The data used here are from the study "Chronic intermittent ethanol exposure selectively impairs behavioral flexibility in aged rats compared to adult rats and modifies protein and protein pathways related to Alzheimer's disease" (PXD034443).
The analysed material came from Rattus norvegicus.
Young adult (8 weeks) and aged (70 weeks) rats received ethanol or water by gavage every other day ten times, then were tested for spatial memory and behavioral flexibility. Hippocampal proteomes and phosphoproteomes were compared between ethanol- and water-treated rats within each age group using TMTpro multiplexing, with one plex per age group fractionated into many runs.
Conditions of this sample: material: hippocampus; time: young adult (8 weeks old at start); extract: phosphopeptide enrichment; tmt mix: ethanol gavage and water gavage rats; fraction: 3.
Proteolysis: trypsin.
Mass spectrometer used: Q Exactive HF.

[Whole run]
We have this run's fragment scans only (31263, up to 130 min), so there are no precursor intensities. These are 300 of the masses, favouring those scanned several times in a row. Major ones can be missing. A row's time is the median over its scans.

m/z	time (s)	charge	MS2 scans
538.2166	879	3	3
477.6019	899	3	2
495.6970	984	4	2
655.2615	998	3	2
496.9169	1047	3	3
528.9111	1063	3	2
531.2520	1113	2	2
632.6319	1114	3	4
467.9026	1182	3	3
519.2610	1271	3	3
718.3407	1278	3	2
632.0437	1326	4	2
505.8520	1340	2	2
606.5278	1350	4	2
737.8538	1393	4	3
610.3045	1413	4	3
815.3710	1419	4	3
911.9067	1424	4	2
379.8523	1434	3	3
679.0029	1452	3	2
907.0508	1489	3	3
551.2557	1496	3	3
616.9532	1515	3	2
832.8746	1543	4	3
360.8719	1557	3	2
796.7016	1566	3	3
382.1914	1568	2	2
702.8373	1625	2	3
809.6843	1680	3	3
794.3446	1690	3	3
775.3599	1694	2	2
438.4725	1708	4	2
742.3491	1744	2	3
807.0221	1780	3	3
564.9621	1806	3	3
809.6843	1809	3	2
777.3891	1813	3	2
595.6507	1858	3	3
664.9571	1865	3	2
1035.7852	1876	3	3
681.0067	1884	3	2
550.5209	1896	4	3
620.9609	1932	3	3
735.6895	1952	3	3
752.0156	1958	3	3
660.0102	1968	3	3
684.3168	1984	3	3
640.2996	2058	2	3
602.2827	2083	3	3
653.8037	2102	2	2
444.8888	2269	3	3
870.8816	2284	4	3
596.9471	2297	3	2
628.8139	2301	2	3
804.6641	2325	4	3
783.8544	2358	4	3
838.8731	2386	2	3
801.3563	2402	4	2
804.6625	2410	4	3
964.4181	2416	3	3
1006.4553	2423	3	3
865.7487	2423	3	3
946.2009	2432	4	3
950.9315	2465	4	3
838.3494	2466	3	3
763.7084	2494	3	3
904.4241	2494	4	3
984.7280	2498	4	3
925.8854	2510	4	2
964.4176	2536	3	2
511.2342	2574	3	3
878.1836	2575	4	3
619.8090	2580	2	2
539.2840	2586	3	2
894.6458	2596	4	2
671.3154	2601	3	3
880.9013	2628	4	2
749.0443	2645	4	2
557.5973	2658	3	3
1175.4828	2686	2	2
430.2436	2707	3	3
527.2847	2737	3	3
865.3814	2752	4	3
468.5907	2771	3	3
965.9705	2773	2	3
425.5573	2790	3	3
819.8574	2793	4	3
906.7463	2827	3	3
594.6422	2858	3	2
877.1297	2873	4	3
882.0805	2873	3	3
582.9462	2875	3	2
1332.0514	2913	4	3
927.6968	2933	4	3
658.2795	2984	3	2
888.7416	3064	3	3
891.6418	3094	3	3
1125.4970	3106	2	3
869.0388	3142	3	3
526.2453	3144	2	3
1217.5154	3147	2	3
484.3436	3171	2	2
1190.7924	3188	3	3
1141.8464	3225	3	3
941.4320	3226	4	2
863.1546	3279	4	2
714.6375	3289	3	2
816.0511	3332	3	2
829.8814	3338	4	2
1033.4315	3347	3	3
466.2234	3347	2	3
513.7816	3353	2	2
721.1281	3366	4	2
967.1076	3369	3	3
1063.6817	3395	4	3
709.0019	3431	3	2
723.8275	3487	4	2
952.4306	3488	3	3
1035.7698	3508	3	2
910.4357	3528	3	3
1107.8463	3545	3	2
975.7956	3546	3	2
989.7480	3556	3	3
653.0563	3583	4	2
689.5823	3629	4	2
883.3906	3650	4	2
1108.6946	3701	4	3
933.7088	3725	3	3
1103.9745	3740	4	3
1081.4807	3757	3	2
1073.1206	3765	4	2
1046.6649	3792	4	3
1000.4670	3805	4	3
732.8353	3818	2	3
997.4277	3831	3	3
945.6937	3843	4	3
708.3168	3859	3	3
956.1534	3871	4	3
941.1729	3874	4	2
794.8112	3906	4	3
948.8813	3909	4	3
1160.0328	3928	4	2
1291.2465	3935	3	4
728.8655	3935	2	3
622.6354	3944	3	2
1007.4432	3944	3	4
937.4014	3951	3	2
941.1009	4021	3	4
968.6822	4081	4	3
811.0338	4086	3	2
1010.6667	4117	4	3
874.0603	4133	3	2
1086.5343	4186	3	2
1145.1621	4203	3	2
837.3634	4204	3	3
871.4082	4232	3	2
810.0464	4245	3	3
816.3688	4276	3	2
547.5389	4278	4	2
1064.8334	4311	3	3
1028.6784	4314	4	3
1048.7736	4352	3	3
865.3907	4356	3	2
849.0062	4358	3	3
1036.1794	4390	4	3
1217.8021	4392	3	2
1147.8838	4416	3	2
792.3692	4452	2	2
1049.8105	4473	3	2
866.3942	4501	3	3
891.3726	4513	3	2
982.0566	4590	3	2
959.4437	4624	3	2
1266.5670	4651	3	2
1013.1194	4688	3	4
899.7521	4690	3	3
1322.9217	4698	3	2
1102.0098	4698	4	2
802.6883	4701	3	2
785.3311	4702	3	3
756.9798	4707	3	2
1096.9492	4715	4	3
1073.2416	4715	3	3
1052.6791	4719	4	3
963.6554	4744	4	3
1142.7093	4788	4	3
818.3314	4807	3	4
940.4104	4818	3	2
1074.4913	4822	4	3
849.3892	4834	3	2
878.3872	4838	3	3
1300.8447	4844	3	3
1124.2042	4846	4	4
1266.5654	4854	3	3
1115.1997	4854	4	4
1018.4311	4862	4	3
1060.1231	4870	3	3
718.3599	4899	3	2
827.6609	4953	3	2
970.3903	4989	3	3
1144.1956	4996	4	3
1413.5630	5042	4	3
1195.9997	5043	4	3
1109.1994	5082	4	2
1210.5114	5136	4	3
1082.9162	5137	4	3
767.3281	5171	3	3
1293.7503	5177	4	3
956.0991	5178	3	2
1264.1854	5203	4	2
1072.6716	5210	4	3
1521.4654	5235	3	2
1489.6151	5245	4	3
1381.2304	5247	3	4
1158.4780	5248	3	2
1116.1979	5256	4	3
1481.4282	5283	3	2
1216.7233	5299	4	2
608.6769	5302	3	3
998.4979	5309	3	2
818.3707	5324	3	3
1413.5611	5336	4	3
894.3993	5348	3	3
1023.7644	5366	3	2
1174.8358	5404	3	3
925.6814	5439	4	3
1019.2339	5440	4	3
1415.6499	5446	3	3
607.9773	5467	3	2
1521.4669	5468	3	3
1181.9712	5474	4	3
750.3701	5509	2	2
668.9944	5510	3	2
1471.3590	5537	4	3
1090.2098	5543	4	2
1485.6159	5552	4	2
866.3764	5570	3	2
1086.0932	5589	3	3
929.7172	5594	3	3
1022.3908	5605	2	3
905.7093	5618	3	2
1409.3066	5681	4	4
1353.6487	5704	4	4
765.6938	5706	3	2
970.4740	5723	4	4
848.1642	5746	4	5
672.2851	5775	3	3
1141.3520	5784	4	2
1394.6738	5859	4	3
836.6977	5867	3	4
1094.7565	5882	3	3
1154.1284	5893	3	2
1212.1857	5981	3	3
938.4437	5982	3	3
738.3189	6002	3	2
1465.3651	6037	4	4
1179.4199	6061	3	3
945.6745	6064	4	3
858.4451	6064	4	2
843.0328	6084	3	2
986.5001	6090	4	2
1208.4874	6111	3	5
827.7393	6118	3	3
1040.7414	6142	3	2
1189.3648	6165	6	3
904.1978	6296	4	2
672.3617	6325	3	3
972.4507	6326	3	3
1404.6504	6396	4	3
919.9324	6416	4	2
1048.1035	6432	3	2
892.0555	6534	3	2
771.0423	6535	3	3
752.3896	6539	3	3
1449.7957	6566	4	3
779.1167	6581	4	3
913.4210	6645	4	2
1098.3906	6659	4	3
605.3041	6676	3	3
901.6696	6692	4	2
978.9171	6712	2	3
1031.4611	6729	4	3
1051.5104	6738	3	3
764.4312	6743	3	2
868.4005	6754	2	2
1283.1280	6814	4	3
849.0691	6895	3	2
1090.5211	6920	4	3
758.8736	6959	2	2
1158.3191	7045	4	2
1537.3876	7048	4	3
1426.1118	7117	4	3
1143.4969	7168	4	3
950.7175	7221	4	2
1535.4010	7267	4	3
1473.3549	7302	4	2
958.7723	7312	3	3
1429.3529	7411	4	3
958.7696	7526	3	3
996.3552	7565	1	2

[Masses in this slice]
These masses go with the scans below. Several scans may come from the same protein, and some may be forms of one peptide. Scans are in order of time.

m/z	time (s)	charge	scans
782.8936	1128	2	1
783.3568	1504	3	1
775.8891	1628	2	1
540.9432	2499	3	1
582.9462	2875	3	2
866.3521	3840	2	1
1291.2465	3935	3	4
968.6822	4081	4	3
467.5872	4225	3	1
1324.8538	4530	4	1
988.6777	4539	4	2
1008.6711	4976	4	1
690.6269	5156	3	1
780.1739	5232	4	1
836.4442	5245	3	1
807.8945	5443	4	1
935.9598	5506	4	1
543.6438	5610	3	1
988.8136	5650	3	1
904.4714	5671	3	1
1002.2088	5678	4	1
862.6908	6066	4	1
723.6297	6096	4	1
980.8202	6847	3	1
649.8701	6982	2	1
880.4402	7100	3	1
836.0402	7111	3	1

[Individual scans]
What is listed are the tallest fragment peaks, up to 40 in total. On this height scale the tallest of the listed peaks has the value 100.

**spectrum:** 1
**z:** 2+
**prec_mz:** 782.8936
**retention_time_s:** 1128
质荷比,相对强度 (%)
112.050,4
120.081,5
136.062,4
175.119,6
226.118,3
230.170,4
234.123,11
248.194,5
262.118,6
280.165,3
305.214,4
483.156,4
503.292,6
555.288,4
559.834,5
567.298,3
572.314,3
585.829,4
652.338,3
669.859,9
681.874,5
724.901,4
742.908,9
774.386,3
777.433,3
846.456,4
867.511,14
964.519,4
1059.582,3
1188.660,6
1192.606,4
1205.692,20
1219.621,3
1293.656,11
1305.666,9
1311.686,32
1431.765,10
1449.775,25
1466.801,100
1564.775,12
Explained peaks: no assignments
What it could be: no peptide assigned

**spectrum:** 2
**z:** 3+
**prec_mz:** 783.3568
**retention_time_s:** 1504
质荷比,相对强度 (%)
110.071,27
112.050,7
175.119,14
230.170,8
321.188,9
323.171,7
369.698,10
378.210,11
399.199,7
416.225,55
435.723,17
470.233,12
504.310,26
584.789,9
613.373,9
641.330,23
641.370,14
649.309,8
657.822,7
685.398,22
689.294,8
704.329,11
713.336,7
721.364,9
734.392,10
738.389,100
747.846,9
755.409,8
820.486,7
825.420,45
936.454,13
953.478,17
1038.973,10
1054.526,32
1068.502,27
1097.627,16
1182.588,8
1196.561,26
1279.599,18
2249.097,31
Explained peaks:
175.119: y1 +R
416.225: y4 +PGS
641.330: y6 +PQ
738.389: y7 +P
369.698: y7(2+)
825.420: y8 +S
953.478: y9 +Q
1054.526: y10 +T
1182.588: y11 +Q
504.310: b2 +[+304.2071]-AQ
641.370: b3 +H
321.188: b3(2+)
755.409: b4 +N
378.210: b4(2+)
435.723: b5(2+) +D
399.199: y4-NH3
721.364: y7-NH3
936.454: y9-NH3
470.233: b6-H3PO4(2+)
1068.502: b7-H3PO4
1196.561: b8-H3PO4
649.309: b9-H3PO4(2+)
689.294: b9-H2O(2+)
713.336: b10-H3PO4(2+)
613.373: a3
323.171: internal-PPQ
110.071: imm(H)
What it could be:
1. [+304.2071]-AQHNDS[+79.9663]EQTQSPPQPGSR (confidence 0.99)
From: Gremlin-1 (Grem1, O35793)

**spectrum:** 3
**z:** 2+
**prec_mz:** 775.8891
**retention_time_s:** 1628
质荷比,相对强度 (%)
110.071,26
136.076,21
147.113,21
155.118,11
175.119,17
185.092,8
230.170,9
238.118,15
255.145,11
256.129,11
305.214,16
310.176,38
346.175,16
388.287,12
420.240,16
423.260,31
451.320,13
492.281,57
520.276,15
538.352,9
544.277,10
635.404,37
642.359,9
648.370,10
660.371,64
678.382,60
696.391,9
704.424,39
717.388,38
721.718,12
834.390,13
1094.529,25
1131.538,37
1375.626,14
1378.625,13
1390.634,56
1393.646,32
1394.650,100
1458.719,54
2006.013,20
Explained peaks:
175.119: y1 +R
717.388: y7
1131.538: y11
420.240: b1 +[+304.2071]-D
834.390: b5
255.145: y2-NH3
305.214: whole tag
What it could be:
1. [+304.2071]-DQGNDSVSTAPR (confidence 0.90)
From: Oxidation resistance protein 1 (Oxr1, Q4V8B0)

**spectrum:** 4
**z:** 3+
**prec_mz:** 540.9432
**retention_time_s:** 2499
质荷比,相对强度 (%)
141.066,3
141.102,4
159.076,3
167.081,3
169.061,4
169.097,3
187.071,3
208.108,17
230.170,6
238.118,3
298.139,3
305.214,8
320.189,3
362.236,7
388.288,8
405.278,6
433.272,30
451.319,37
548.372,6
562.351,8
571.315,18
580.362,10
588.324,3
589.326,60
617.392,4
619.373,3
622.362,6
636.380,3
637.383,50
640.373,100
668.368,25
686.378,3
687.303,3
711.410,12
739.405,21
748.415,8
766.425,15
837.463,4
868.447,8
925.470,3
Explained peaks:
451.319: y1 +K[+304.2071]
580.362: y2 +E
637.383: y3 +G
766.425: y4 +E
837.463: y5 +A
362.236: b1 +[+304.2071]-G
433.272: b2 +A
687.303: b4 +SS[+79.9663]
562.351: y2-H2O
619.373: y3-H2O
748.415: y4-H2O
589.326: b4-H3PO4
686.378: b5-H3PO4
405.278: a2
141.066: internal-AS-H2O
141.102: internal-PA-CO
159.076: internal-AS
169.061: internal-EG-H2O
169.097: internal-PA
187.071: internal-EG
298.139: internal-PAE
305.214: whole tag
What it could be:
1. [+304.2071]-GASS[+79.9663]PAEGEK[+304.2071] (confidence 0.75)
2. [+304.2071]-GAS[+79.9663]SPAEGEK[+304.2071] (confidence 0.20)
Same sequence; the site is what is uncertain.
From: Potassium voltage-gated channel subfamily KQT member 3 (Kcnq3, O88944)

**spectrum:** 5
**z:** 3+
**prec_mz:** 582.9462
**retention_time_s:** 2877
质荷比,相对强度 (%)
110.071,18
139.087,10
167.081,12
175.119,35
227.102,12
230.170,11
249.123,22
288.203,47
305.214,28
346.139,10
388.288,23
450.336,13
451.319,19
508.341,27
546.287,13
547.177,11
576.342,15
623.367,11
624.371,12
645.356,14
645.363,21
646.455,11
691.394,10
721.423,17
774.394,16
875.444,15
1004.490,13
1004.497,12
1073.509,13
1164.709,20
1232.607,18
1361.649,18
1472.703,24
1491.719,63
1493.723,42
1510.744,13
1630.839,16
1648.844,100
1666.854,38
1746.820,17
Explained peaks:
175.119: y1 +R
288.203: y2 +L
546.287: y4 +EE
645.356: y5 +V
774.394: y6 +E
875.444: y7 +T
1004.490: y8 +E
576.342: b2 +[+304.2071]-RD
1073.509: y9-H3PO4
645.363: b3-H3PO4
1004.497: b6-H3PO4
1232.607: b8-H3PO4
1361.649: b9-H3PO4
1746.820: prec
305.214: whole tag
What it could be:
1. [+304.2071]-RDS[+79.9663]ETEVEELR (confidence 0.98)
From: Oxidation resistance protein 1 (Oxr1, Q4V8B0)

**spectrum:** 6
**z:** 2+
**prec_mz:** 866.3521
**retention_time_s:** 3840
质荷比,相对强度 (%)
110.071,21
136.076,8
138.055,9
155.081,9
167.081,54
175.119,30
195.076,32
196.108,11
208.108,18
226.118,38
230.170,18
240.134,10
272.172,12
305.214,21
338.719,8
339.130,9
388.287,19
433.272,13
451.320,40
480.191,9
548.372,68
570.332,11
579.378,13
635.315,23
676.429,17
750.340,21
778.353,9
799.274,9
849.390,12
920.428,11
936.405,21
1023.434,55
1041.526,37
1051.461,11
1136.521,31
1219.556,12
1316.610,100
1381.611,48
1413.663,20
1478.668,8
Explained peaks: no assignments
What it could be: unassigned

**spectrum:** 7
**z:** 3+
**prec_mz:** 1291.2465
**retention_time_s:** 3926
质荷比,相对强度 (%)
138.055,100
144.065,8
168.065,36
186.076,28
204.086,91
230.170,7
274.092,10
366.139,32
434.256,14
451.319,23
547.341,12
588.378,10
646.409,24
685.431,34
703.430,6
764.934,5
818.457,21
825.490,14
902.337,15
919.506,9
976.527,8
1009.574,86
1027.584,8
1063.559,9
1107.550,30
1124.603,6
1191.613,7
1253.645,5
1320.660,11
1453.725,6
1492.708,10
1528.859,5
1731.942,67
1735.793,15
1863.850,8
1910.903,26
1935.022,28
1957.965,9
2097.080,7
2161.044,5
Explained peaks:
451.319: y1 +K[+304.2071]
588.378: y2 +H
685.431: y3 +P
1107.550: y7
434.256: b1 +[+304.2071]-E
547.341: b2 +L
646.409: b3 +V
703.430: b4 +G
818.457: b5 +D
919.506: b6 +T
976.527: b7 +G
1063.559: b8 +S
1191.613: b9 +Q
1320.660: b10 +E
1492.708: b12 +GD
1735.793: b14 +NE
1863.850: b15 +Q
825.490: y5-H3PO4
1009.574: y7-H3PO4
1124.603: y8-H3PO4
1253.645: y9-H3PO4
1453.725: y11-H3PO4
1910.903: y16-H3PO4
What it could be:
1. [+304.2071]-ELVGDTGSQEGDNEQPSGSEAEEDPSAS[+79.9663]PHK[+304.2071] (confidence 0.98)
From: Small integral membrane protein 13 (Smim13, D3ZR35)

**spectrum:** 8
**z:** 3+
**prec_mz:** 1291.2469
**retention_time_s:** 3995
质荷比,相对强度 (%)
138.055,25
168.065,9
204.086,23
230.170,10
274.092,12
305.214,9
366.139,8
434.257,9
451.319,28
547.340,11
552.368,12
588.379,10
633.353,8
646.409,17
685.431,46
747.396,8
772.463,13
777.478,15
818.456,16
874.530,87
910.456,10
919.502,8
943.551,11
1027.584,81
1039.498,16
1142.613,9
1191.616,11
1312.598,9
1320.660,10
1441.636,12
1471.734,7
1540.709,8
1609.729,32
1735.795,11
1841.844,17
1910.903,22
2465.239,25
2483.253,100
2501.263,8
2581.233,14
Same precursor as scan 7. A modification may sit on another residue here, which would move the fragments between the two sites. Recurring here: that scan's b5, b6, b9, b10, b14, y1, y2 and y3.
Explained peaks:
451.319: y1 +K[+304.2071]
588.379: y2 +H
685.431: y3 +P
772.463: y4 +S
1027.584: y7 +PSA
1142.613: y8 +D
1471.734: y11 +AEE
434.257: b1 +[+304.2071]-E
547.340: b2 +L
646.409: b3 +V
818.456: b5 +GD
919.502: b6 +T
1191.616: b9 +GSQ
1320.660: b10 +E
1735.795: b14
1910.903: y16-H3PO4
305.214: whole tag
What it could be:
1. [+304.2071]-ELVGDTGSQEGDNEQPS[+79.9663]GSEAEEDPSASPHK[+304.2071] (confidence 0.50)
2. [+304.2071]-ELVGDTGSQEGDNEQPSGS[+79.9663]EAEEDPSASPHK[+304.2071] (confidence 0.45)
Same sequence; the site is what is uncertain.
From: Small integral membrane protein 13 (Smim13, D3ZR35)

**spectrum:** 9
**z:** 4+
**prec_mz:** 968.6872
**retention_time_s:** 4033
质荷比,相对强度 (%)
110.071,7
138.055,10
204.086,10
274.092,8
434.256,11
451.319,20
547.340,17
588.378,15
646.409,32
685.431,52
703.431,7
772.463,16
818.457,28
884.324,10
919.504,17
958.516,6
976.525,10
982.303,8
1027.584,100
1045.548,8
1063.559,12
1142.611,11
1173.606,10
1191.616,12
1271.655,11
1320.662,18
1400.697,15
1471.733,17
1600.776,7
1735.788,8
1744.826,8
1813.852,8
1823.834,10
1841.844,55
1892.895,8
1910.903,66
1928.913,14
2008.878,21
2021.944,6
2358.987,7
The same neutral mass as scan 7, in a different charge state, but 2 min later. A modification may sit on another residue here, which would move the fragments between the two sites. The peaks in common include that scan's b7, b8, b9, b10, b14, y1, y2 and y3.
Explained peaks:
451.319: y1 +K[+304.2071]
588.378: y2 +H
685.431: y3 +P
772.463: y4 +S
1027.584: y7 +PSA
1142.611: y8 +D
1271.655: y9 +E
1400.697: y10 +E
1471.733: y11 +A
1600.776: y12 +E
1744.826: y14 +GS
2008.878: y16 +PS[+79.9663]
434.256: b1 +[+304.2071]-E
547.340: b2 +L
646.409: b3 +V
703.431: b4 +G
818.457: b5 +D
919.504: b6 +T
976.525: b7 +G
1063.559: b8 +S
1191.616: b9 +Q
1320.662: b10 +E
1735.788: b14
1813.852: y15-H3PO4
1910.903: y16-H3PO4
958.516: b7-H2O
1045.548: b8-H2O
1173.606: b9-H2O
110.071: imm(H)
What it could be:
1. [+304.2071]-ELVGDTGSQEGDNEQPS[+79.9663]GSEAEEDPSASPHK[+304.2071] (confidence 0.85)
2. [+304.2071]-ELVGDTGSQEGDNEQPSGS[+79.9663]EAEEDPSASPHK[+304.2071] (confidence 0.15)
Same sequence; the site is what is uncertain.
From: Small integral membrane protein 13 (Smim13, D3ZR35)

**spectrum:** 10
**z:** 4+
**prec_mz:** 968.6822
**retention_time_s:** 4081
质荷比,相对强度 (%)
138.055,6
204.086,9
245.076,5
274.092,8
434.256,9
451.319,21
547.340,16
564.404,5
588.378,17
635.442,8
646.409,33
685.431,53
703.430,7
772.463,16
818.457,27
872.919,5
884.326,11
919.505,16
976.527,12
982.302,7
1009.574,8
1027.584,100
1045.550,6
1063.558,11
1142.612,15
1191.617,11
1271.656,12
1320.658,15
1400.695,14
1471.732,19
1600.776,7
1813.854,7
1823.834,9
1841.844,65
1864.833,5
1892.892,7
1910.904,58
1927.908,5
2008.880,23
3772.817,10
Same neutral mass as scan 7, at another charge, but 3 min later. A modification may sit on another residue here, which would move the fragments between the two sites. The peaks in common include that scan's b6, b7, b8, b9, b10, y1, y2 and y3.
Explained peaks:
451.319: y1 +K[+304.2071]
588.378: y2 +H
685.431: y3 +P
772.463: y4 +S
1027.584: y7 +PSA
1142.612: y8 +D
1271.656: y9 +E
1400.695: y10 +E
1471.732: y11 +A
1600.776: y12 +E
872.919: y14(2+) +GS
2008.880: y16 +PS[+79.9663]
434.256: b1 +[+304.2071]-E
547.340: b2 +L
646.409: b3 +V
703.430: b4 +G
818.457: b5 +D
919.505: b6 +T
976.527: b7 +G
1063.558: b8 +S
1191.617: b9 +Q
1320.658: b10 +E
1009.574: y7-H2O
1813.854: y15-H3PO4
1910.904: y16-H3PO4
1045.550: b8-H2O
245.076: internal-ED
What it could be:
1. [+304.2071]-ELVGDTGSQEGDNEQPS[+79.9663]GSEAEEDPSASPHK[+304.2071] (confidence 0.85)
From: Small integral membrane protein 13 (Smim13, D3ZR35)

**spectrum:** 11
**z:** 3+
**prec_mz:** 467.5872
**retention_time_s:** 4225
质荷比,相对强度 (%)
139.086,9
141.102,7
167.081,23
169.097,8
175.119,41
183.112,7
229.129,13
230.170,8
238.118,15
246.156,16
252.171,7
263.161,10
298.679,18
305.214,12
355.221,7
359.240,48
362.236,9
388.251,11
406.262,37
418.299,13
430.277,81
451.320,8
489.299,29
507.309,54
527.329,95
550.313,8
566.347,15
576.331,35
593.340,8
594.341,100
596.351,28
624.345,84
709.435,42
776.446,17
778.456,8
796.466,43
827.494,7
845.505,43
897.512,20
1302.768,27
Explained peaks:
175.119: y1 +R
246.156: y2 +A
359.240: y3 +L
430.277: y4 +A
527.329: y5 +P
406.262: b1 +[+304.2071]-T
507.309: b2 +T
594.341: b3 +S
229.129: y2-NH3
596.351: y6-H3PO4
298.679: y6-H3PO4(2+)
709.435: y7-H3PO4
355.221: y7-H3PO4(2+)
796.466: y8-H3PO4
897.512: y9-H3PO4
489.299: b2-H2O
576.331: b3-H2O
776.446: b5-H3PO4
566.347: a3
141.102: internal-PA-CO
169.097: internal-PA
305.214: whole tag
What it could be:
1. [+304.2071]-TTSIS[+79.9663]PALAR (confidence 0.99)
From: non-specific serine/threonine protein kinase (Tnik, A0A0G2K490)

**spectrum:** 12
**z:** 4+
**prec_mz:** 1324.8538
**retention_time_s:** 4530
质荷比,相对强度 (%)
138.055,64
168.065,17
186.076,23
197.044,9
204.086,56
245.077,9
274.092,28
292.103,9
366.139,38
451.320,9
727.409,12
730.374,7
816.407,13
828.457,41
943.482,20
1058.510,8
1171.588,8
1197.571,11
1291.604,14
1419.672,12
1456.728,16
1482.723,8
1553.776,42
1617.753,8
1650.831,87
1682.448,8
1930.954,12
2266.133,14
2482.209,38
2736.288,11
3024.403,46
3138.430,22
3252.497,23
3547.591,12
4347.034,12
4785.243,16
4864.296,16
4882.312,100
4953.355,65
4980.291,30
Explained peaks:
451.320: y1 +K[+304.2071]
816.407: b8(2+)
3138.430: b22-NH3
What it could be:
1. [+304.2071]-EDETEK[+304.2071]MC[+57.0215]NSDNSSTAMLTEC[+57.0215]IQQQAEMEN[+0.9840]GMVPMDTK[+304.2071] (confidence 0.30)
2. [+304.2071]-EDETEK[+304.2071]MC[+57.0215]NSDN[+0.9840]SSTAMLTEC[+57.0215]IQQQAEMENGMVPMDTK[+304.2071] (confidence 0.10)
3. [+304.2071]-EDETEK[+304.2071]MC[+57.0215]NSDNSSTAMLTEC[+57.0215]IQQQAEMENGMVPMDTK[+304.2071] as its M+1 isotope (confidence 0.05)
4. [+304.2071]-EDETEK[+304.2071]MC[+57.0215]N[+0.9840]SDNSSTAMLTEC[+57.0215]IQQQAEMENGMVPMDTK[+304.2071] (confidence 0.05)
The 1 Da shift has two readings: isotope or deamidation.
From: Potassium channel subfamily K member 10 (Kcnk10, Q9JIS4), if the peptide is right

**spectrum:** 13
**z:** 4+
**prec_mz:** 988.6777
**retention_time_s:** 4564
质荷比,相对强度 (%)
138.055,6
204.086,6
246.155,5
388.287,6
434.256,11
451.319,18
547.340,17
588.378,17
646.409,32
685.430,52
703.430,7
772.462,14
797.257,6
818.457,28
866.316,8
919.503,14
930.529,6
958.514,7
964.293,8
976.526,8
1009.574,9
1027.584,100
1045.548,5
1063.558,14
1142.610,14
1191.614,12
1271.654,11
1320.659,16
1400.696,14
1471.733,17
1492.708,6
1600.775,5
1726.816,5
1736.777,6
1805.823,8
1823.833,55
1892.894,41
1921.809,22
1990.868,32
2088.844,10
Against scan 9, this peptide measures about 79.96 Da heavier. Shared peaks include scan 9's y3, y4, y7, y8, y9, y10, y11 and y12. Shifted by that mass: scan 9's y16 to 2088.844.
Explained peaks:
451.319: y1 +K[+304.2071]
588.378: y2 +H
685.430: y3 +P
772.462: y4 +S
930.529: y6 +SA
1027.584: y7 +P
1142.610: y8 +D
1271.654: y9 +E
1400.696: y10 +E
1471.733: y11 +A
1600.775: y12 +E
2088.844: y16
434.256: b1 +[+304.2071]-E
547.340: b2 +L
646.409: b3 +V
703.430: b4 +G
818.457: b5 +D
919.503: b6 +T
976.526: b7 +G
1063.558: b8 +S
1191.614: b9 +Q
1320.659: b10 +E
1492.708: b12 +GD
1009.574: y7-H2O
1726.816: y14-H3PO4
1990.868: y16-H3PO4
958.514: b7-H2O
1045.548: b8-H2O
What it could be:
1. [+304.2071]-ELVGDTGSQEGDNEQPS[+79.9663]GS[+79.9663]EAEEDPSASPHK[+304.2071] (confidence 0.99)
From: Small integral membrane protein 13 (Smim13, D3ZR35)

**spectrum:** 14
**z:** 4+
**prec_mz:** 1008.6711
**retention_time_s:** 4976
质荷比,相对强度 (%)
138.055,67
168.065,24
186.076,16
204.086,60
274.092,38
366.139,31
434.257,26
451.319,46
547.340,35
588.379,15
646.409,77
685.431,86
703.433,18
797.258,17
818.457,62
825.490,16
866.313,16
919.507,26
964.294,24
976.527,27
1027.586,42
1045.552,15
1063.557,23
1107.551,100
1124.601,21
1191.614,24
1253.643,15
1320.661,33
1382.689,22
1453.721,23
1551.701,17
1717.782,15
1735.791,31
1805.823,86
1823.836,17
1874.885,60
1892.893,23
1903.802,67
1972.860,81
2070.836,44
Compared with scan 13, this peptide measures about 79.97 Da heavier. Shared peaks include that scan's b6, b7, b8, b9, b10, y1, y2 and y3. Shifted by that mass: scan 13's y7 to 1107.551, y11 to 1551.701.
Explained peaks:
451.319: y1 +K[+304.2071]
588.379: y2 +H
685.431: y3 +P
1107.551: y7
1551.701: y11
434.257: b1 +[+304.2071]-E
547.340: b2 +L
646.409: b3 +V
703.433: b4 +G
818.457: b5 +D
919.507: b6 +T
976.527: b7 +G
1063.557: b8 +S
1191.614: b9 +Q
1320.661: b10 +E
1735.791: b14
825.490: y5-H3PO4
1124.601: y8-H3PO4
1253.643: y9-H3PO4
1382.689: y10-H3PO4
1453.721: y11-H3PO4
2070.836: y16-H3PO4
1045.552: b8-H2O
1717.782: b14-H2O
What it could be:
1. [+304.2071]-ELVGDTGSQEGDNEQPS[+79.9663]GS[+79.9663]EAEEDPSAS[+79.9663]PHK[+304.2071] (confidence 0.90)
From: Small integral membrane protein 13 (Smim13, D3ZR35)

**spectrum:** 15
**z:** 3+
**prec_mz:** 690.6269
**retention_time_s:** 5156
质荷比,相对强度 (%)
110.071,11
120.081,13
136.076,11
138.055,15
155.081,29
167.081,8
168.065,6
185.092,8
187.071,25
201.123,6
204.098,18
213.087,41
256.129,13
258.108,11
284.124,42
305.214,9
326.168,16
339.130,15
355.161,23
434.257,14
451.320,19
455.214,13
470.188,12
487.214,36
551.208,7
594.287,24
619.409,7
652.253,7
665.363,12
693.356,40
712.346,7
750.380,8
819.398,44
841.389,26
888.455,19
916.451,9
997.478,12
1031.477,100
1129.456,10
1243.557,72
Explained peaks:
204.098: y2 +AN
487.214: y5 +PGE
434.257: b1 +[+304.2071]-E
594.287: b2 +C[+57.0215]
693.356: b3 +V
750.380: b4 +G
1129.456: b7 +S[+79.9663]PD
187.071: y2-NH3
470.188: y5-NH3
819.398: b5-H3PO4
916.451: b6-H3PO4
1031.477: b7-H3PO4
1243.557: b9-H3PO4
665.363: a3
155.081: internal-PG
185.092: internal-PD-CO
213.087: internal-PD
258.108: internal-GEA
284.124: internal-EPG
326.168: internal-PDL
355.161: internal-PGEA
455.214: internal-PDLE
305.214: whole tag
What it could be:
1. [+304.2071]-EC[+57.0215]VGS[+79.9663]PDPDLEPGEAN (confidence 0.99)
From: GRIP1-associated protein 1 (Gripap1, Q9JHZ4)

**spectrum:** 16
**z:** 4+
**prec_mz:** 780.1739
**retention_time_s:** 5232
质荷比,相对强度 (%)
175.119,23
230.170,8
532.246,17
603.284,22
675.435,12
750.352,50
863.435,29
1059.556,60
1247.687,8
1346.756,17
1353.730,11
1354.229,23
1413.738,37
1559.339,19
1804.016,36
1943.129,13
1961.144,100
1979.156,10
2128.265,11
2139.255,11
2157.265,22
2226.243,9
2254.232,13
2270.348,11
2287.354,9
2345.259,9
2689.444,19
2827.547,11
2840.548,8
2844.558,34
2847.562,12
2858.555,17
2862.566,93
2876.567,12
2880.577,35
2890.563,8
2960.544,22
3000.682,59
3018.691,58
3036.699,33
Explained peaks:
175.119: y1 +R
532.246: y5
603.284: y6 +A
750.352: y7 +F
863.435: y8 +I
1059.556: y10 +PV
675.435: b4
2345.259: y19-H3PO4
1961.144: b13-H3PO4
2157.265: b15-H3PO4
2270.348: b16-H3PO4
1559.339: prec(2+)
What it could be:
1. [+304.2071]-GVTIPYRPK[+304.2071]PSSS[+79.9663]PVIFAGGQDR (confidence 0.60)
2. [+304.2071]-GVTIPYRPK[+304.2071]PSS[+79.9663]SPVIFAGGQDR (confidence 0.20)
3. [+304.2071]-GVTIPYRPK[+304.2071]PS[+79.9663]SSPVIFAGGQDR (confidence 0.10)
Same sequence; the site is what is uncertain.
From: Poly(rC) binding protein 2 (Pcbp2, A0A0G2QC00)

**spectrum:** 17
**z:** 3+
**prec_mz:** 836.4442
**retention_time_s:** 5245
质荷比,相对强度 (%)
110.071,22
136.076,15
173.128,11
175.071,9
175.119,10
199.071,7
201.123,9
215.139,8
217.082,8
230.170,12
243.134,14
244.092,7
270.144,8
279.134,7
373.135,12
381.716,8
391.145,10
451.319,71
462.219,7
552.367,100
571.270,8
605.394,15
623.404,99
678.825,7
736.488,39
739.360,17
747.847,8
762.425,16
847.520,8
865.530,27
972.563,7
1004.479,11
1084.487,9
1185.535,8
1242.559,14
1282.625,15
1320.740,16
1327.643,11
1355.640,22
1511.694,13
Explained peaks:
451.319: y1 +K[+304.2071]
552.367: y2 +T
623.404: y3 +A
736.488: y4 +I
865.530: y5 +E
175.071: b2 +SS
391.145: b4 +SE
1084.487: b11
1185.535: b12 +T
1242.559: b13 +G
1355.640: b14 +L
605.394: y3-H2O
847.520: y5-H2O
244.092: b3-H2O
373.135: b4-H2O
1511.694: b16-H2O
1327.643: a14
173.128: internal-LS-CO
199.071: internal-SE-H2O
201.123: internal-LS
215.139: internal-LE-CO
217.082: internal-SE
243.134: internal-LE
110.071: imm(H)
What it could be:
1. SSSEVGALSHETGLSSLEIATK[+304.2071] (confidence 0.99)
From: Oxidation resistance protein 1 (Oxr1, Q4V8B0)

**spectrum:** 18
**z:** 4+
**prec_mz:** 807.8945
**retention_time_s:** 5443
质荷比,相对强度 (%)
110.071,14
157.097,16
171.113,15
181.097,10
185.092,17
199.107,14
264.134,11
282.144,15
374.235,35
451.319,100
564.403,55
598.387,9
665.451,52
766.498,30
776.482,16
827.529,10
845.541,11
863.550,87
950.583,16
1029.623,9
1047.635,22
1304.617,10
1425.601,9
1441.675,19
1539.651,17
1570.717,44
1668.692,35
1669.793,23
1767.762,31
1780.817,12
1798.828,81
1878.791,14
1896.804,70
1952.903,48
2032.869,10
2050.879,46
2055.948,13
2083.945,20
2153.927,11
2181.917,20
Explained peaks:
451.319: y1 +K[+304.2071]
564.403: y2 +L
665.451: y3 +T
766.498: y4 +T
863.550: y5 +P
950.583: y6 +S
1047.635: y7 +P
1539.651: b12
1668.692: b13 +E
1767.762: b14 +V
1896.804: b15 +E
2050.879: b17 +PG
2181.917: b18 +M
845.541: y5-H2O
1029.623: y7-H2O
1304.617: b11-H3PO4
1441.675: b12-H3PO4
1570.717: b13-H3PO4
1669.793: b14-H3PO4
1798.828: b15-H3PO4
1878.791: b15-H2O
1952.903: b17-H3PO4
2032.869: b17-H2O
2083.945: b18-H3PO4
2153.927: a18
157.097: internal-PS-CO
171.113: internal-PT-CO
181.097: internal-PT-H2O
185.092: internal-PS
199.107: internal-PT
264.134: internal-PSP-H2O
282.144: internal-PSP
110.071: imm(H)
What it could be:
1. [+304.2071]-S[+79.9663]PGSGSQSSGWHEVEPGMPSPTTLK[+304.2071] (confidence 0.95)
From: Nuclear factor 1 A-type (Nfia, P09414)

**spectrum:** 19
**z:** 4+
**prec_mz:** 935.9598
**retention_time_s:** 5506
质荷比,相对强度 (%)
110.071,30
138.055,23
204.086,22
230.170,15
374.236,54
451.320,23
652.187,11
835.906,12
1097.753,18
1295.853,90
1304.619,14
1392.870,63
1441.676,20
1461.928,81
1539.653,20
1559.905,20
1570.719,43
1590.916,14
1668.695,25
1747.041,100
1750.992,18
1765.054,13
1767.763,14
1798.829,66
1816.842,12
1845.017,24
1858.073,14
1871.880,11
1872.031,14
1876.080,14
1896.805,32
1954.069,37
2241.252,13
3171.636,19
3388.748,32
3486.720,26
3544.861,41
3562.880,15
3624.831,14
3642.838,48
Against scan 18, this peptide measures about 512.26 Da heavier. Shared peaks include that scan's b12, b13, b14, b15 and y1. Moved by the same mass: scan 18's y7 to 1559.905 (y8 here).
Explained peaks:
451.320: y1 +K[+304.2071]
1097.753: y4 +TLK[+304.2071]
1295.853: y6 +PT
1559.905: y8 +PS[+79.9663]
1845.017: y11 +PGM
1539.653: b12
1668.695: b13 +E
1767.763: b14 +V
1896.805: b15 +E
1461.928: y8-H3PO4
1747.041: y11-H3PO4
1876.080: y12-H3PO4
2241.252: y15-H3PO4
3171.636: y25-H3PO4
1304.619: b11-H3PO4
1441.676: b12-H3PO4
1570.719: b13-H3PO4
1798.829: b15-H3PO4
110.071: imm(H)
What it could be:
1. [+304.2071]-S[+79.9663]PGSGSQSSGWHEVEPGMPS[+79.9663]PTTLK[+304.2071]K[+304.2071] (confidence 0.90)
From: Nuclear factor 1 A-type (Nfia, P09414)

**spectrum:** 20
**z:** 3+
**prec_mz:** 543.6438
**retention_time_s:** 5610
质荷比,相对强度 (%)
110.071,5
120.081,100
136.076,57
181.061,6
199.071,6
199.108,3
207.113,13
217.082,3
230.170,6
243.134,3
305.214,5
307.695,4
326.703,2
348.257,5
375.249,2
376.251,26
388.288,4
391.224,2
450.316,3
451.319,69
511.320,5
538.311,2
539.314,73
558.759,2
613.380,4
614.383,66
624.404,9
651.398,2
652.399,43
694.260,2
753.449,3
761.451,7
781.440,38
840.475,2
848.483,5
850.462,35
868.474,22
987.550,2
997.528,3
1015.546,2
Explained peaks:
451.319: y1 +K[+304.2071]
614.383: y2 +Y
307.695: y2(2+)
761.451: y3 +F
848.483: y4 +S
376.251: b1 +[+304.2071]-A
539.314: b2 +Y
652.399: b3 +L
781.440: b4 +E
868.474: b5 +S
1015.546: b6 +F
850.462: b5-H2O
997.528: b6-H2O
348.257: a1
511.320: a2
624.404: a3
753.449: a4
840.475: a5
987.550: a6
199.071: internal-ES-H2O
217.082: internal-ES
243.134: internal-LE
120.081: imm(F)
136.076: imm(Y)
305.214: whole tag
What it could be:
1. [+304.2071]-AYLESFYK[+304.2071] (confidence 0.99)
From: ATPase H+ transporting V0 subunit D1 (Atp6v0d1, F7FFW7)

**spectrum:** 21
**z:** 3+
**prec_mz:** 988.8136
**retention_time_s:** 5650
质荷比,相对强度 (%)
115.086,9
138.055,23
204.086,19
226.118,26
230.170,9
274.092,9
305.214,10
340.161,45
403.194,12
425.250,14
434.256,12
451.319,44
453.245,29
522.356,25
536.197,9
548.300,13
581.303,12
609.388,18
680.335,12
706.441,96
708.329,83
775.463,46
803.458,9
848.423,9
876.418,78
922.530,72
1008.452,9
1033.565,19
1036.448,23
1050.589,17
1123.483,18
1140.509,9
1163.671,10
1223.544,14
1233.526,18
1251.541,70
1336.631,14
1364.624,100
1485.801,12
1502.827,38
Explained peaks:
451.319: y1 +K[+304.2071]
522.356: y2 +A
609.388: y3 +S
706.441: y4 +P
434.256: b1 +[+304.2071]-E
548.300: b2 +N
708.329: b3 +C[+57.0215]
876.418: b5 +PA
1036.448: b6 +C[+57.0215]
1123.483: b7 +S
1251.541: b8 +Q
1364.624: b9 +L
775.463: y5-H3PO4
922.530: y6-H3PO4
1050.589: y7-H3PO4
1163.671: y8-H3PO4
1502.827: y11-H3PO4
1233.526: b8-H2O
680.335: a3
848.423: a5
1008.452: a6
1223.544: a8
1336.631: a9
226.118: internal-PQ
340.161: internal-PQN
453.245: internal-LPQN
581.303: internal-PQNIQ
305.214: whole tag
What it could be:
1. [+304.2071]-ENC[+57.0215]PAC[+57.0215]SQLPQNIQFS[+79.9663]PSAK[+304.2071] (confidence 0.99)
From: NEDD8-activating enzyme E1 catalytic subunit (Uba3, Q99MI7)

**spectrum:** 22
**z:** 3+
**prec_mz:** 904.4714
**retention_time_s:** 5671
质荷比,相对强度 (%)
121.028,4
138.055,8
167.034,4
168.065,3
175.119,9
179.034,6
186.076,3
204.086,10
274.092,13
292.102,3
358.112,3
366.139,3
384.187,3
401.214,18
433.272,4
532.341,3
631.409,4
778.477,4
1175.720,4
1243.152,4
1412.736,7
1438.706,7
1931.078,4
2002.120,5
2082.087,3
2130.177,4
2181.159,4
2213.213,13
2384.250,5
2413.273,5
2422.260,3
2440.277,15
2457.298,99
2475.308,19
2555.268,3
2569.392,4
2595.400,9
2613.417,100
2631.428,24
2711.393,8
Explained peaks:
175.119: y1 +R
401.214: y3 +PE
433.272: b1 +[+304.2071]-Q
532.341: b2 +V
631.409: b3 +V
778.477: b4 +F
1175.720: b7 +LQR
1931.078: b14
2002.120: b15 +A
2130.177: b16 +Q
384.187: y3-NH3
1438.706: y13-H3PO4
2082.087: y18-H3PO4
2181.159: y19-H3PO4
2213.213: b17-H3PO4
2711.393: prec
What it could be:
1. [+304.2071]-QVVFLQRPVTWNSAAQT[+79.9663]PER (confidence 0.98)
From: Raftlin family member 2 (Rftn2, A0ABK0LKZ9)

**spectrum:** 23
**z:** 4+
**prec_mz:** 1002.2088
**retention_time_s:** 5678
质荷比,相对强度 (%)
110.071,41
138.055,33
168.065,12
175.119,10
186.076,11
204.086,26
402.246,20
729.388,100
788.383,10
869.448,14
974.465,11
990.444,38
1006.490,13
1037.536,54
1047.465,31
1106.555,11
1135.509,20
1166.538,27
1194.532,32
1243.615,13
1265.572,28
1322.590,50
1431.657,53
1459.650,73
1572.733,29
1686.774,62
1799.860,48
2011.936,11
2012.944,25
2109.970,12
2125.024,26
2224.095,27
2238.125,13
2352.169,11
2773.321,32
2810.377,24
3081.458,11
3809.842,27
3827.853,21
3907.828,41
Explained peaks:
175.119: y1 +R
402.246: y4 +GLG
729.388: y7 +PTE
788.383: b5
990.444: b7 +SN[+0.9840]
1047.465: b8 +G
1194.532: b9 +F
1265.572: b10 +A
1322.590: b11 +G
1459.650: b12 +H
1572.733: b13 +I
1686.774: b14 +N
1799.860: b15 +L
2011.936: b17 +PD
2125.024: b18 +L
2224.095: b19 +V
2352.169: b20 +Q
869.448: y9-H2O
1037.536: y11-H2O
1166.538: a9
1431.657: a12
110.071: imm(H)
2012.944: b17 isotope
What it could be:
1. [+304.2071]-SGHSDSN[+0.9840]GFAGHINLPDLVQQS[+79.9663]HS[+79.9663]PAGTPTEGLGR (confidence 0.90)
From: non-specific serine/threonine protein kinase (Tnik, A0A0G2K490)

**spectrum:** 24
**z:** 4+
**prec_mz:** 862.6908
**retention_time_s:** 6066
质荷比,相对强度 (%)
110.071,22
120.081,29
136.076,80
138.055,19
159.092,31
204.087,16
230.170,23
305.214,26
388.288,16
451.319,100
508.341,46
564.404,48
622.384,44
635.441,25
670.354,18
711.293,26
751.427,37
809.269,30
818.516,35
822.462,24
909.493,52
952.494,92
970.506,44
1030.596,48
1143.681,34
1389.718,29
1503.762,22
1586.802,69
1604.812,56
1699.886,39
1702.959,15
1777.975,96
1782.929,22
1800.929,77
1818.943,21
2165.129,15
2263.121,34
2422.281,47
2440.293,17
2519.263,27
Explained peaks:
451.319: y1 +K[+304.2071]
508.341: y2 +G
622.384: y3 +N
751.427: y4 +E
822.462: y5 +A
909.493: y6 +S
970.506: b5
1389.718: b9
1503.762: b10 +N
1604.812: b11 +T
1818.943: b13 +IT
2263.121: b16 +WEE
952.494: b5-H2O
1586.802: b11-H2O
1699.886: b12-H2O
1800.929: b13-H2O
2165.129: b16-H3PO4
136.076: imm(Y)
159.092: imm(W)
305.214: whole tag
What it could be:
1. [+304.2071]-RQS[+79.9663]LTPPPQNTITWEEYISAENGK[+304.2071] (confidence 0.70)
2. [+304.2071]-RQSLT[+79.9663]PPPQNTITWEEYISAENGK[+304.2071] (confidence 0.30)
Same sequence; the site is what is uncertain.
From: Ankyrin repeat domain-containing protein 13C-like (Ankrd13c, A0A8I5ZQR9)

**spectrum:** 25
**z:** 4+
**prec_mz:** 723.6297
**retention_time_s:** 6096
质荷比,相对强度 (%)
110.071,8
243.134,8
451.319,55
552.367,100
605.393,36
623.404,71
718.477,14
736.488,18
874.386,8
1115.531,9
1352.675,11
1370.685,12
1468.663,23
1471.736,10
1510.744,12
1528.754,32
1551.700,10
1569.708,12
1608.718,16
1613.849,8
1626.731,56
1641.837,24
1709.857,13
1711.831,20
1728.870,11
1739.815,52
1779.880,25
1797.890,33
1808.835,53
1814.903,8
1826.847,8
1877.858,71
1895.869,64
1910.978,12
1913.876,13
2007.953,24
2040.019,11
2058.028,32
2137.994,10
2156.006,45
Explained peaks:
451.319: y1 +K[+304.2071]
552.367: y2 +T
623.404: y3 +A
736.488: y4 +I
874.386: b5
1115.531: b8 +GAL
1468.663: b11 +SHE
1569.708: b12 +T
1626.731: b13 +G
1739.815: b14 +L
1826.847: b15 +S
1913.876: b16 +S
2156.006: b18 +LE
605.393: y3-H2O
718.477: y4-H2O
1370.685: b11-H3PO4
1471.736: b12-H3PO4
1551.700: b12-H2O
1528.754: b13-H3PO4
1608.718: b13-H2O
1641.837: b14-H3PO4
1728.870: b15-H3PO4
1808.835: b15-H2O
1895.869: b16-H2O
2058.028: b18-H3PO4
2137.994: b18-H2O
1711.831: a14
243.134: internal-LE
110.071: imm(H)
What it could be:
1. [+304.2071]-SSS[+79.9663]EVGALSHETGLSSLEIATK[+304.2071] (confidence 0.50)
2. [+304.2071]-SS[+79.9663]SEVGALSHETGLSSLEIATK[+304.2071] (confidence 0.40)
3. [+304.2071]-S[+79.9663]SSEVGALSHETGLSSLEIATK[+304.2071] (confidence 0.10)
Same sequence; the site is what is uncertain.
From: Oxidation resistance protein 1 (Oxr1, Q4V8B0)

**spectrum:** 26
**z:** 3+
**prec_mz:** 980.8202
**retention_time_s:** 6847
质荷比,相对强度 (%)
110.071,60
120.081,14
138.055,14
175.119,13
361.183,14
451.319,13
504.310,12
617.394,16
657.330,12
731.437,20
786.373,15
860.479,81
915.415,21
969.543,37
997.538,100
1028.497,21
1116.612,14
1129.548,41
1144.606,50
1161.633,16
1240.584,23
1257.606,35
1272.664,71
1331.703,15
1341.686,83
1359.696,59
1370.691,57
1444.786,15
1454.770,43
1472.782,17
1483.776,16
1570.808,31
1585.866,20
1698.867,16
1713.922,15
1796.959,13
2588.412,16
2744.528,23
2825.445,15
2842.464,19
Explained peaks:
175.119: y1 +R
361.183: y3 +GE
504.310: b2 +[+304.2071]-QA
617.394: b3 +L
731.437: b4 +N
860.479: b5 +E
997.538: b6 +H
1144.606: b7 +F
1272.664: b8 +Q
1359.696: b9 +S
1472.782: b10 +I
1585.866: b11 +L
1713.922: b12 +Q
657.330: y6-H3PO4
786.373: y7-H3PO4
915.415: y8-H3PO4
1028.497: y9-H3PO4
1129.548: y10-H3PO4
1257.606: y11-H3PO4
1370.691: y12-H3PO4
1483.776: y13-H3PO4
1570.808: y14-H3PO4
1698.867: y15-H3PO4
1341.686: b9-H2O
1454.770: b10-H2O
1796.959: b13-H2O
969.543: a6
1116.612: a7
1331.703: a9
1444.786: a10
110.071: imm(H)
120.081: imm(F)
What it could be:
1. [+304.2071]-QALNEHFQSILQTLEEQVS[+79.9663]GER (confidence 0.99)
From: Amyloid beta precursor like protein 1 (Aplp1, A6J9X4)

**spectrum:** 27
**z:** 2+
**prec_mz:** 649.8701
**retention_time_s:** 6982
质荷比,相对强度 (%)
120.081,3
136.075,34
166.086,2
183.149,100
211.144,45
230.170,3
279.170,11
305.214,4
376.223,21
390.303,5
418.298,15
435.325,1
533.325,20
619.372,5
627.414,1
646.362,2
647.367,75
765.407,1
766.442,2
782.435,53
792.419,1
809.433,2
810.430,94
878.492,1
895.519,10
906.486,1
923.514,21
Explained peaks:
166.086: y1 +F
279.170: y2 +I
376.223: y3 +P
418.298: b1 +[+304.2071]-I
533.325: b2 +D
647.367: b3 +N
810.430: b4 +Y
923.514: b5 +I
792.419: b4-H2O
906.486: b5-NH3
390.303: a1
619.372: a3
782.435: a4
895.519: a5
183.149: internal-IP-CO
211.144: internal-IP
120.081: imm(F)
136.075: imm(Y)
305.214: whole tag
What it could be:
1. [+304.2071]-IDNYIPIF (confidence 0.99)
From: ATPase H+ transporting V0 subunit D1 (Atp6v0d1, F7FFW7)

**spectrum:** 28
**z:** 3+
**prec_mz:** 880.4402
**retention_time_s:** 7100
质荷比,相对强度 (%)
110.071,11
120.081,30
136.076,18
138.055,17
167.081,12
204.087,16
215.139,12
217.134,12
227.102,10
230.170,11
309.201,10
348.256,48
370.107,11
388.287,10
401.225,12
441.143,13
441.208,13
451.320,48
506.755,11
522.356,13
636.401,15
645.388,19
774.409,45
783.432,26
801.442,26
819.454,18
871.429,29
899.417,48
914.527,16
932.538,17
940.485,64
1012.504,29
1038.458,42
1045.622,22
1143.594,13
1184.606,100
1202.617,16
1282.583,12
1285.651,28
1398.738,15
Explained peaks:
774.409: y7
1038.458: y9 +PS[+79.9663]
1282.583: y11 +PF
1143.594: b8
940.485: y9-H3PO4
1184.606: y11-H3PO4
1285.651: y12-H3PO4
1398.738: y13-H3PO4
645.388: b4-H3PO4
819.454: b6-H3PO4
899.417: b6-H2O
932.538: b7-H3PO4
1012.504: b7-H2O
1045.622: b8-H3PO4
215.139: internal-IT
120.081: imm(F)
What it could be:
1. [+304.2071]-SAS[+79.9663]LSSLLITPFPS[+79.9663]PNSSLTR (confidence 0.50)
2. [+304.2071]-S[+79.9663]ASLSSLLITPFPS[+79.9663]PNSSLTR (confidence 0.20)
3. [+304.2071]-SASLS[+79.9663]SLLITPFPS[+79.9663]PNSSLTR (confidence 0.15)
Same sequence; the site is what is uncertain.
From: Folliculin interacting protein 1 (Fnip1, A0A8I6A2V5)

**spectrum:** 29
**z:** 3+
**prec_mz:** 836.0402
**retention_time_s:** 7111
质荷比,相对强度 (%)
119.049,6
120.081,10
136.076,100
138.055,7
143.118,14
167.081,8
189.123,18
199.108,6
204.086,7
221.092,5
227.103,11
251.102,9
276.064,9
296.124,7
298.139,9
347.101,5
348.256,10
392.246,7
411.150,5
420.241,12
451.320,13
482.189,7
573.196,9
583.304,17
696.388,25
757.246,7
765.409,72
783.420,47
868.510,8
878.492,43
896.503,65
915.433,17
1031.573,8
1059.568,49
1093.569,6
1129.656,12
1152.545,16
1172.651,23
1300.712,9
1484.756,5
Explained peaks:
189.123: y2 +GL
420.241: b1 +[+304.2071]-D
583.304: b2 +Y
696.388: b3 +L
783.420: b4 +S
896.503: b5 +L
1059.568: b6 +Y
1172.651: b7 +L
1300.712: b8 +Q
765.409: b4-H2O
878.492: b5-H2O
1484.756: b10-H3PO4
392.246: a1
868.510: a5
1031.573: a6
199.108: internal-PE-CO
221.092: internal-YG
227.103: internal-PE
276.064: internal-C[+57.0215]D
298.139: internal-PEA
347.101: internal-AC[+57.0215]D
573.196: internal-PEAC[+57.0215]D
136.076: imm(Y)
What it could be:
1. [+304.2071]-DYLSLYLQDS[+79.9663]PEAC[+57.0215]DYGL (confidence 0.95)
From: Glutathione S-transferase omega-1 (Gsto1, Q9Z339)

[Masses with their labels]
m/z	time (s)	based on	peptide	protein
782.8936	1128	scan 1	unlabelled	-
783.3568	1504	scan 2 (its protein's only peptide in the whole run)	[+304.2071]-AQHNDS[+79.9663]EQTQSPPQPGSR	Grem1 (rests on one peptide)
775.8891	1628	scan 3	[+304.2071]-DQGNDSVSTAPR	Oxr1
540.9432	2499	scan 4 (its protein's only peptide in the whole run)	[+304.2071]-GASS[+79.9663]PAEGEK[+304.2071] (site uncertain)	Kcnq3 (rests on one peptide)
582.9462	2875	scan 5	[+304.2071]-RDS[+79.9663]ETEVEELR	Oxr1
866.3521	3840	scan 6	unlabelled	-
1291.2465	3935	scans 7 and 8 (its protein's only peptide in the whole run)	[+304.2071]-ELVGDTGSQEGDNEQPSGSEAEEDPSAS[+79.9663]PHK[+304.2071]	Smim13 (rests on one peptide)
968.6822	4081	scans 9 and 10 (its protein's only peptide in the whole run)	[+304.2071]-ELVGDTGSQEGDNEQPS[+79.9663]GSEAEEDPSASPHK[+304.2071]	Smim13 (rests on one peptide)
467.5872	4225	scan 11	[+304.2071]-TTSIS[+79.9663]PALAR	Tnik
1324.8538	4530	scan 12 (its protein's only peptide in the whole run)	[+304.2071]-EDETEK[+304.2071]MC[+57.0215]NSDNSSTAMLTEC[+57.0215]IQQQAEMEN[+0.9840]GMVPMDTK[+304.2071] (only a guess)	Kcnk10, if the peptide is right (rests on one peptide)
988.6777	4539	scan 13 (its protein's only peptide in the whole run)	[+304.2071]-ELVGDTGSQEGDNEQPS[+79.9663]GS[+79.9663]EAEEDPSASPHK[+304.2071]	Smim13 (rests on one peptide)
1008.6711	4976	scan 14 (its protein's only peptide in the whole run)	[+304.2071]-ELVGDTGSQEGDNEQPS[+79.9663]GS[+79.9663]EAEEDPSAS[+79.9663]PHK[+304.2071]	Smim13 (rests on one peptide)
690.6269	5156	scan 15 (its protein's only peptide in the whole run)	[+304.2071]-EC[+57.0215]VGS[+79.9663]PDPDLEPGEAN	Gripap1 (rests on one peptide)
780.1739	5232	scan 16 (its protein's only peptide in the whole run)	[+304.2071]-GVTIPYRPK[+304.2071]PSSS[+79.9663]PVIFAGGQDR (site uncertain)	Pcbp2 (rests on one peptide)
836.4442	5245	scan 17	SSSEVGALSHETGLSSLEIATK[+304.2071]	Oxr1
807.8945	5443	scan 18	[+304.2071]-S[+79.9663]PGSGSQSSGWHEVEPGMPSPTTLK[+304.2071]	Nfia
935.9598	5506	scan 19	[+304.2071]-S[+79.9663]PGSGSQSSGWHEVEPGMPS[+79.9663]PTTLK[+304.2071]K[+304.2071]	Nfia
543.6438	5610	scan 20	[+304.2071]-AYLESFYK[+304.2071]	Atp6v0d1
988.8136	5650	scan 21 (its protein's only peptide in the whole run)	[+304.2071]-ENC[+57.0215]PAC[+57.0215]SQLPQNIQFS[+79.9663]PSAK[+304.2071]	Uba3 (rests on one peptide)
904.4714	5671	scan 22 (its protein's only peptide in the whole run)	[+304.2071]-QVVFLQRPVTWNSAAQT[+79.9663]PER	Rftn2 (rests on one peptide)
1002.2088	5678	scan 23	[+304.2071]-SGHSDSN[+0.9840]GFAGHINLPDLVQQS[+79.9663]HS[+79.9663]PAGTPTEGLGR	Tnik
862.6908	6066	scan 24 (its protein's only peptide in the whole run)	[+304.2071]-RQS[+79.9663]LTPPPQNTITWEEYISAENGK[+304.2071] (site uncertain)	Ankrd13c (rests on one peptide)
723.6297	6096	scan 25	[+304.2071]-SSS[+79.9663]EVGALSHETGLSSLEIATK[+304.2071] (site uncertain)	Oxr1
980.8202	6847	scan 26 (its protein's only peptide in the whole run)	[+304.2071]-QALNEHFQSILQTLEEQVS[+79.9663]GER	Aplp1 (rests on one peptide)
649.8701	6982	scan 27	[+304.2071]-IDNYIPIF	Atp6v0d1
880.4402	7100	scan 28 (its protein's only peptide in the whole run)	[+304.2071]-SAS[+79.9663]LSSLLITPFPS[+79.9663]PNSSLTR (site uncertain)	Fnip1 (rests on one peptide)
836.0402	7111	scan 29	[+304.2071]-DYLSLYLQDS[+79.9663]PEAC[+57.0215]DYGL	Gsto1

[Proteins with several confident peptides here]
- Scans 3, 5, 17 and 25: 3 peptides of Oxidation resistance protein 1 (Oxr1, Q4V8B0). These scans cover residues 311-322, 394-415 and 486-496 of its 839 residues.
- Scans 11 and 23: 2 peptides of non-specific serine/threonine protein kinase (Tnik, A0A0G2K490). These scans cover residues 676-685 and 915-949 of its 1360 residues.
- Scans 18 and 19: 2 peptides of Nuclear factor 1 A-type (Nfia, P09414). These scans cover residues 300-325 of its 509 residues.
- Scans 20 and 27: 2 peptides of ATPase H+ transporting V0 subunit D1 (Atp6v0d1, F7FFW7). These scans cover residues 250-257 and 406-413 of its 413 residues.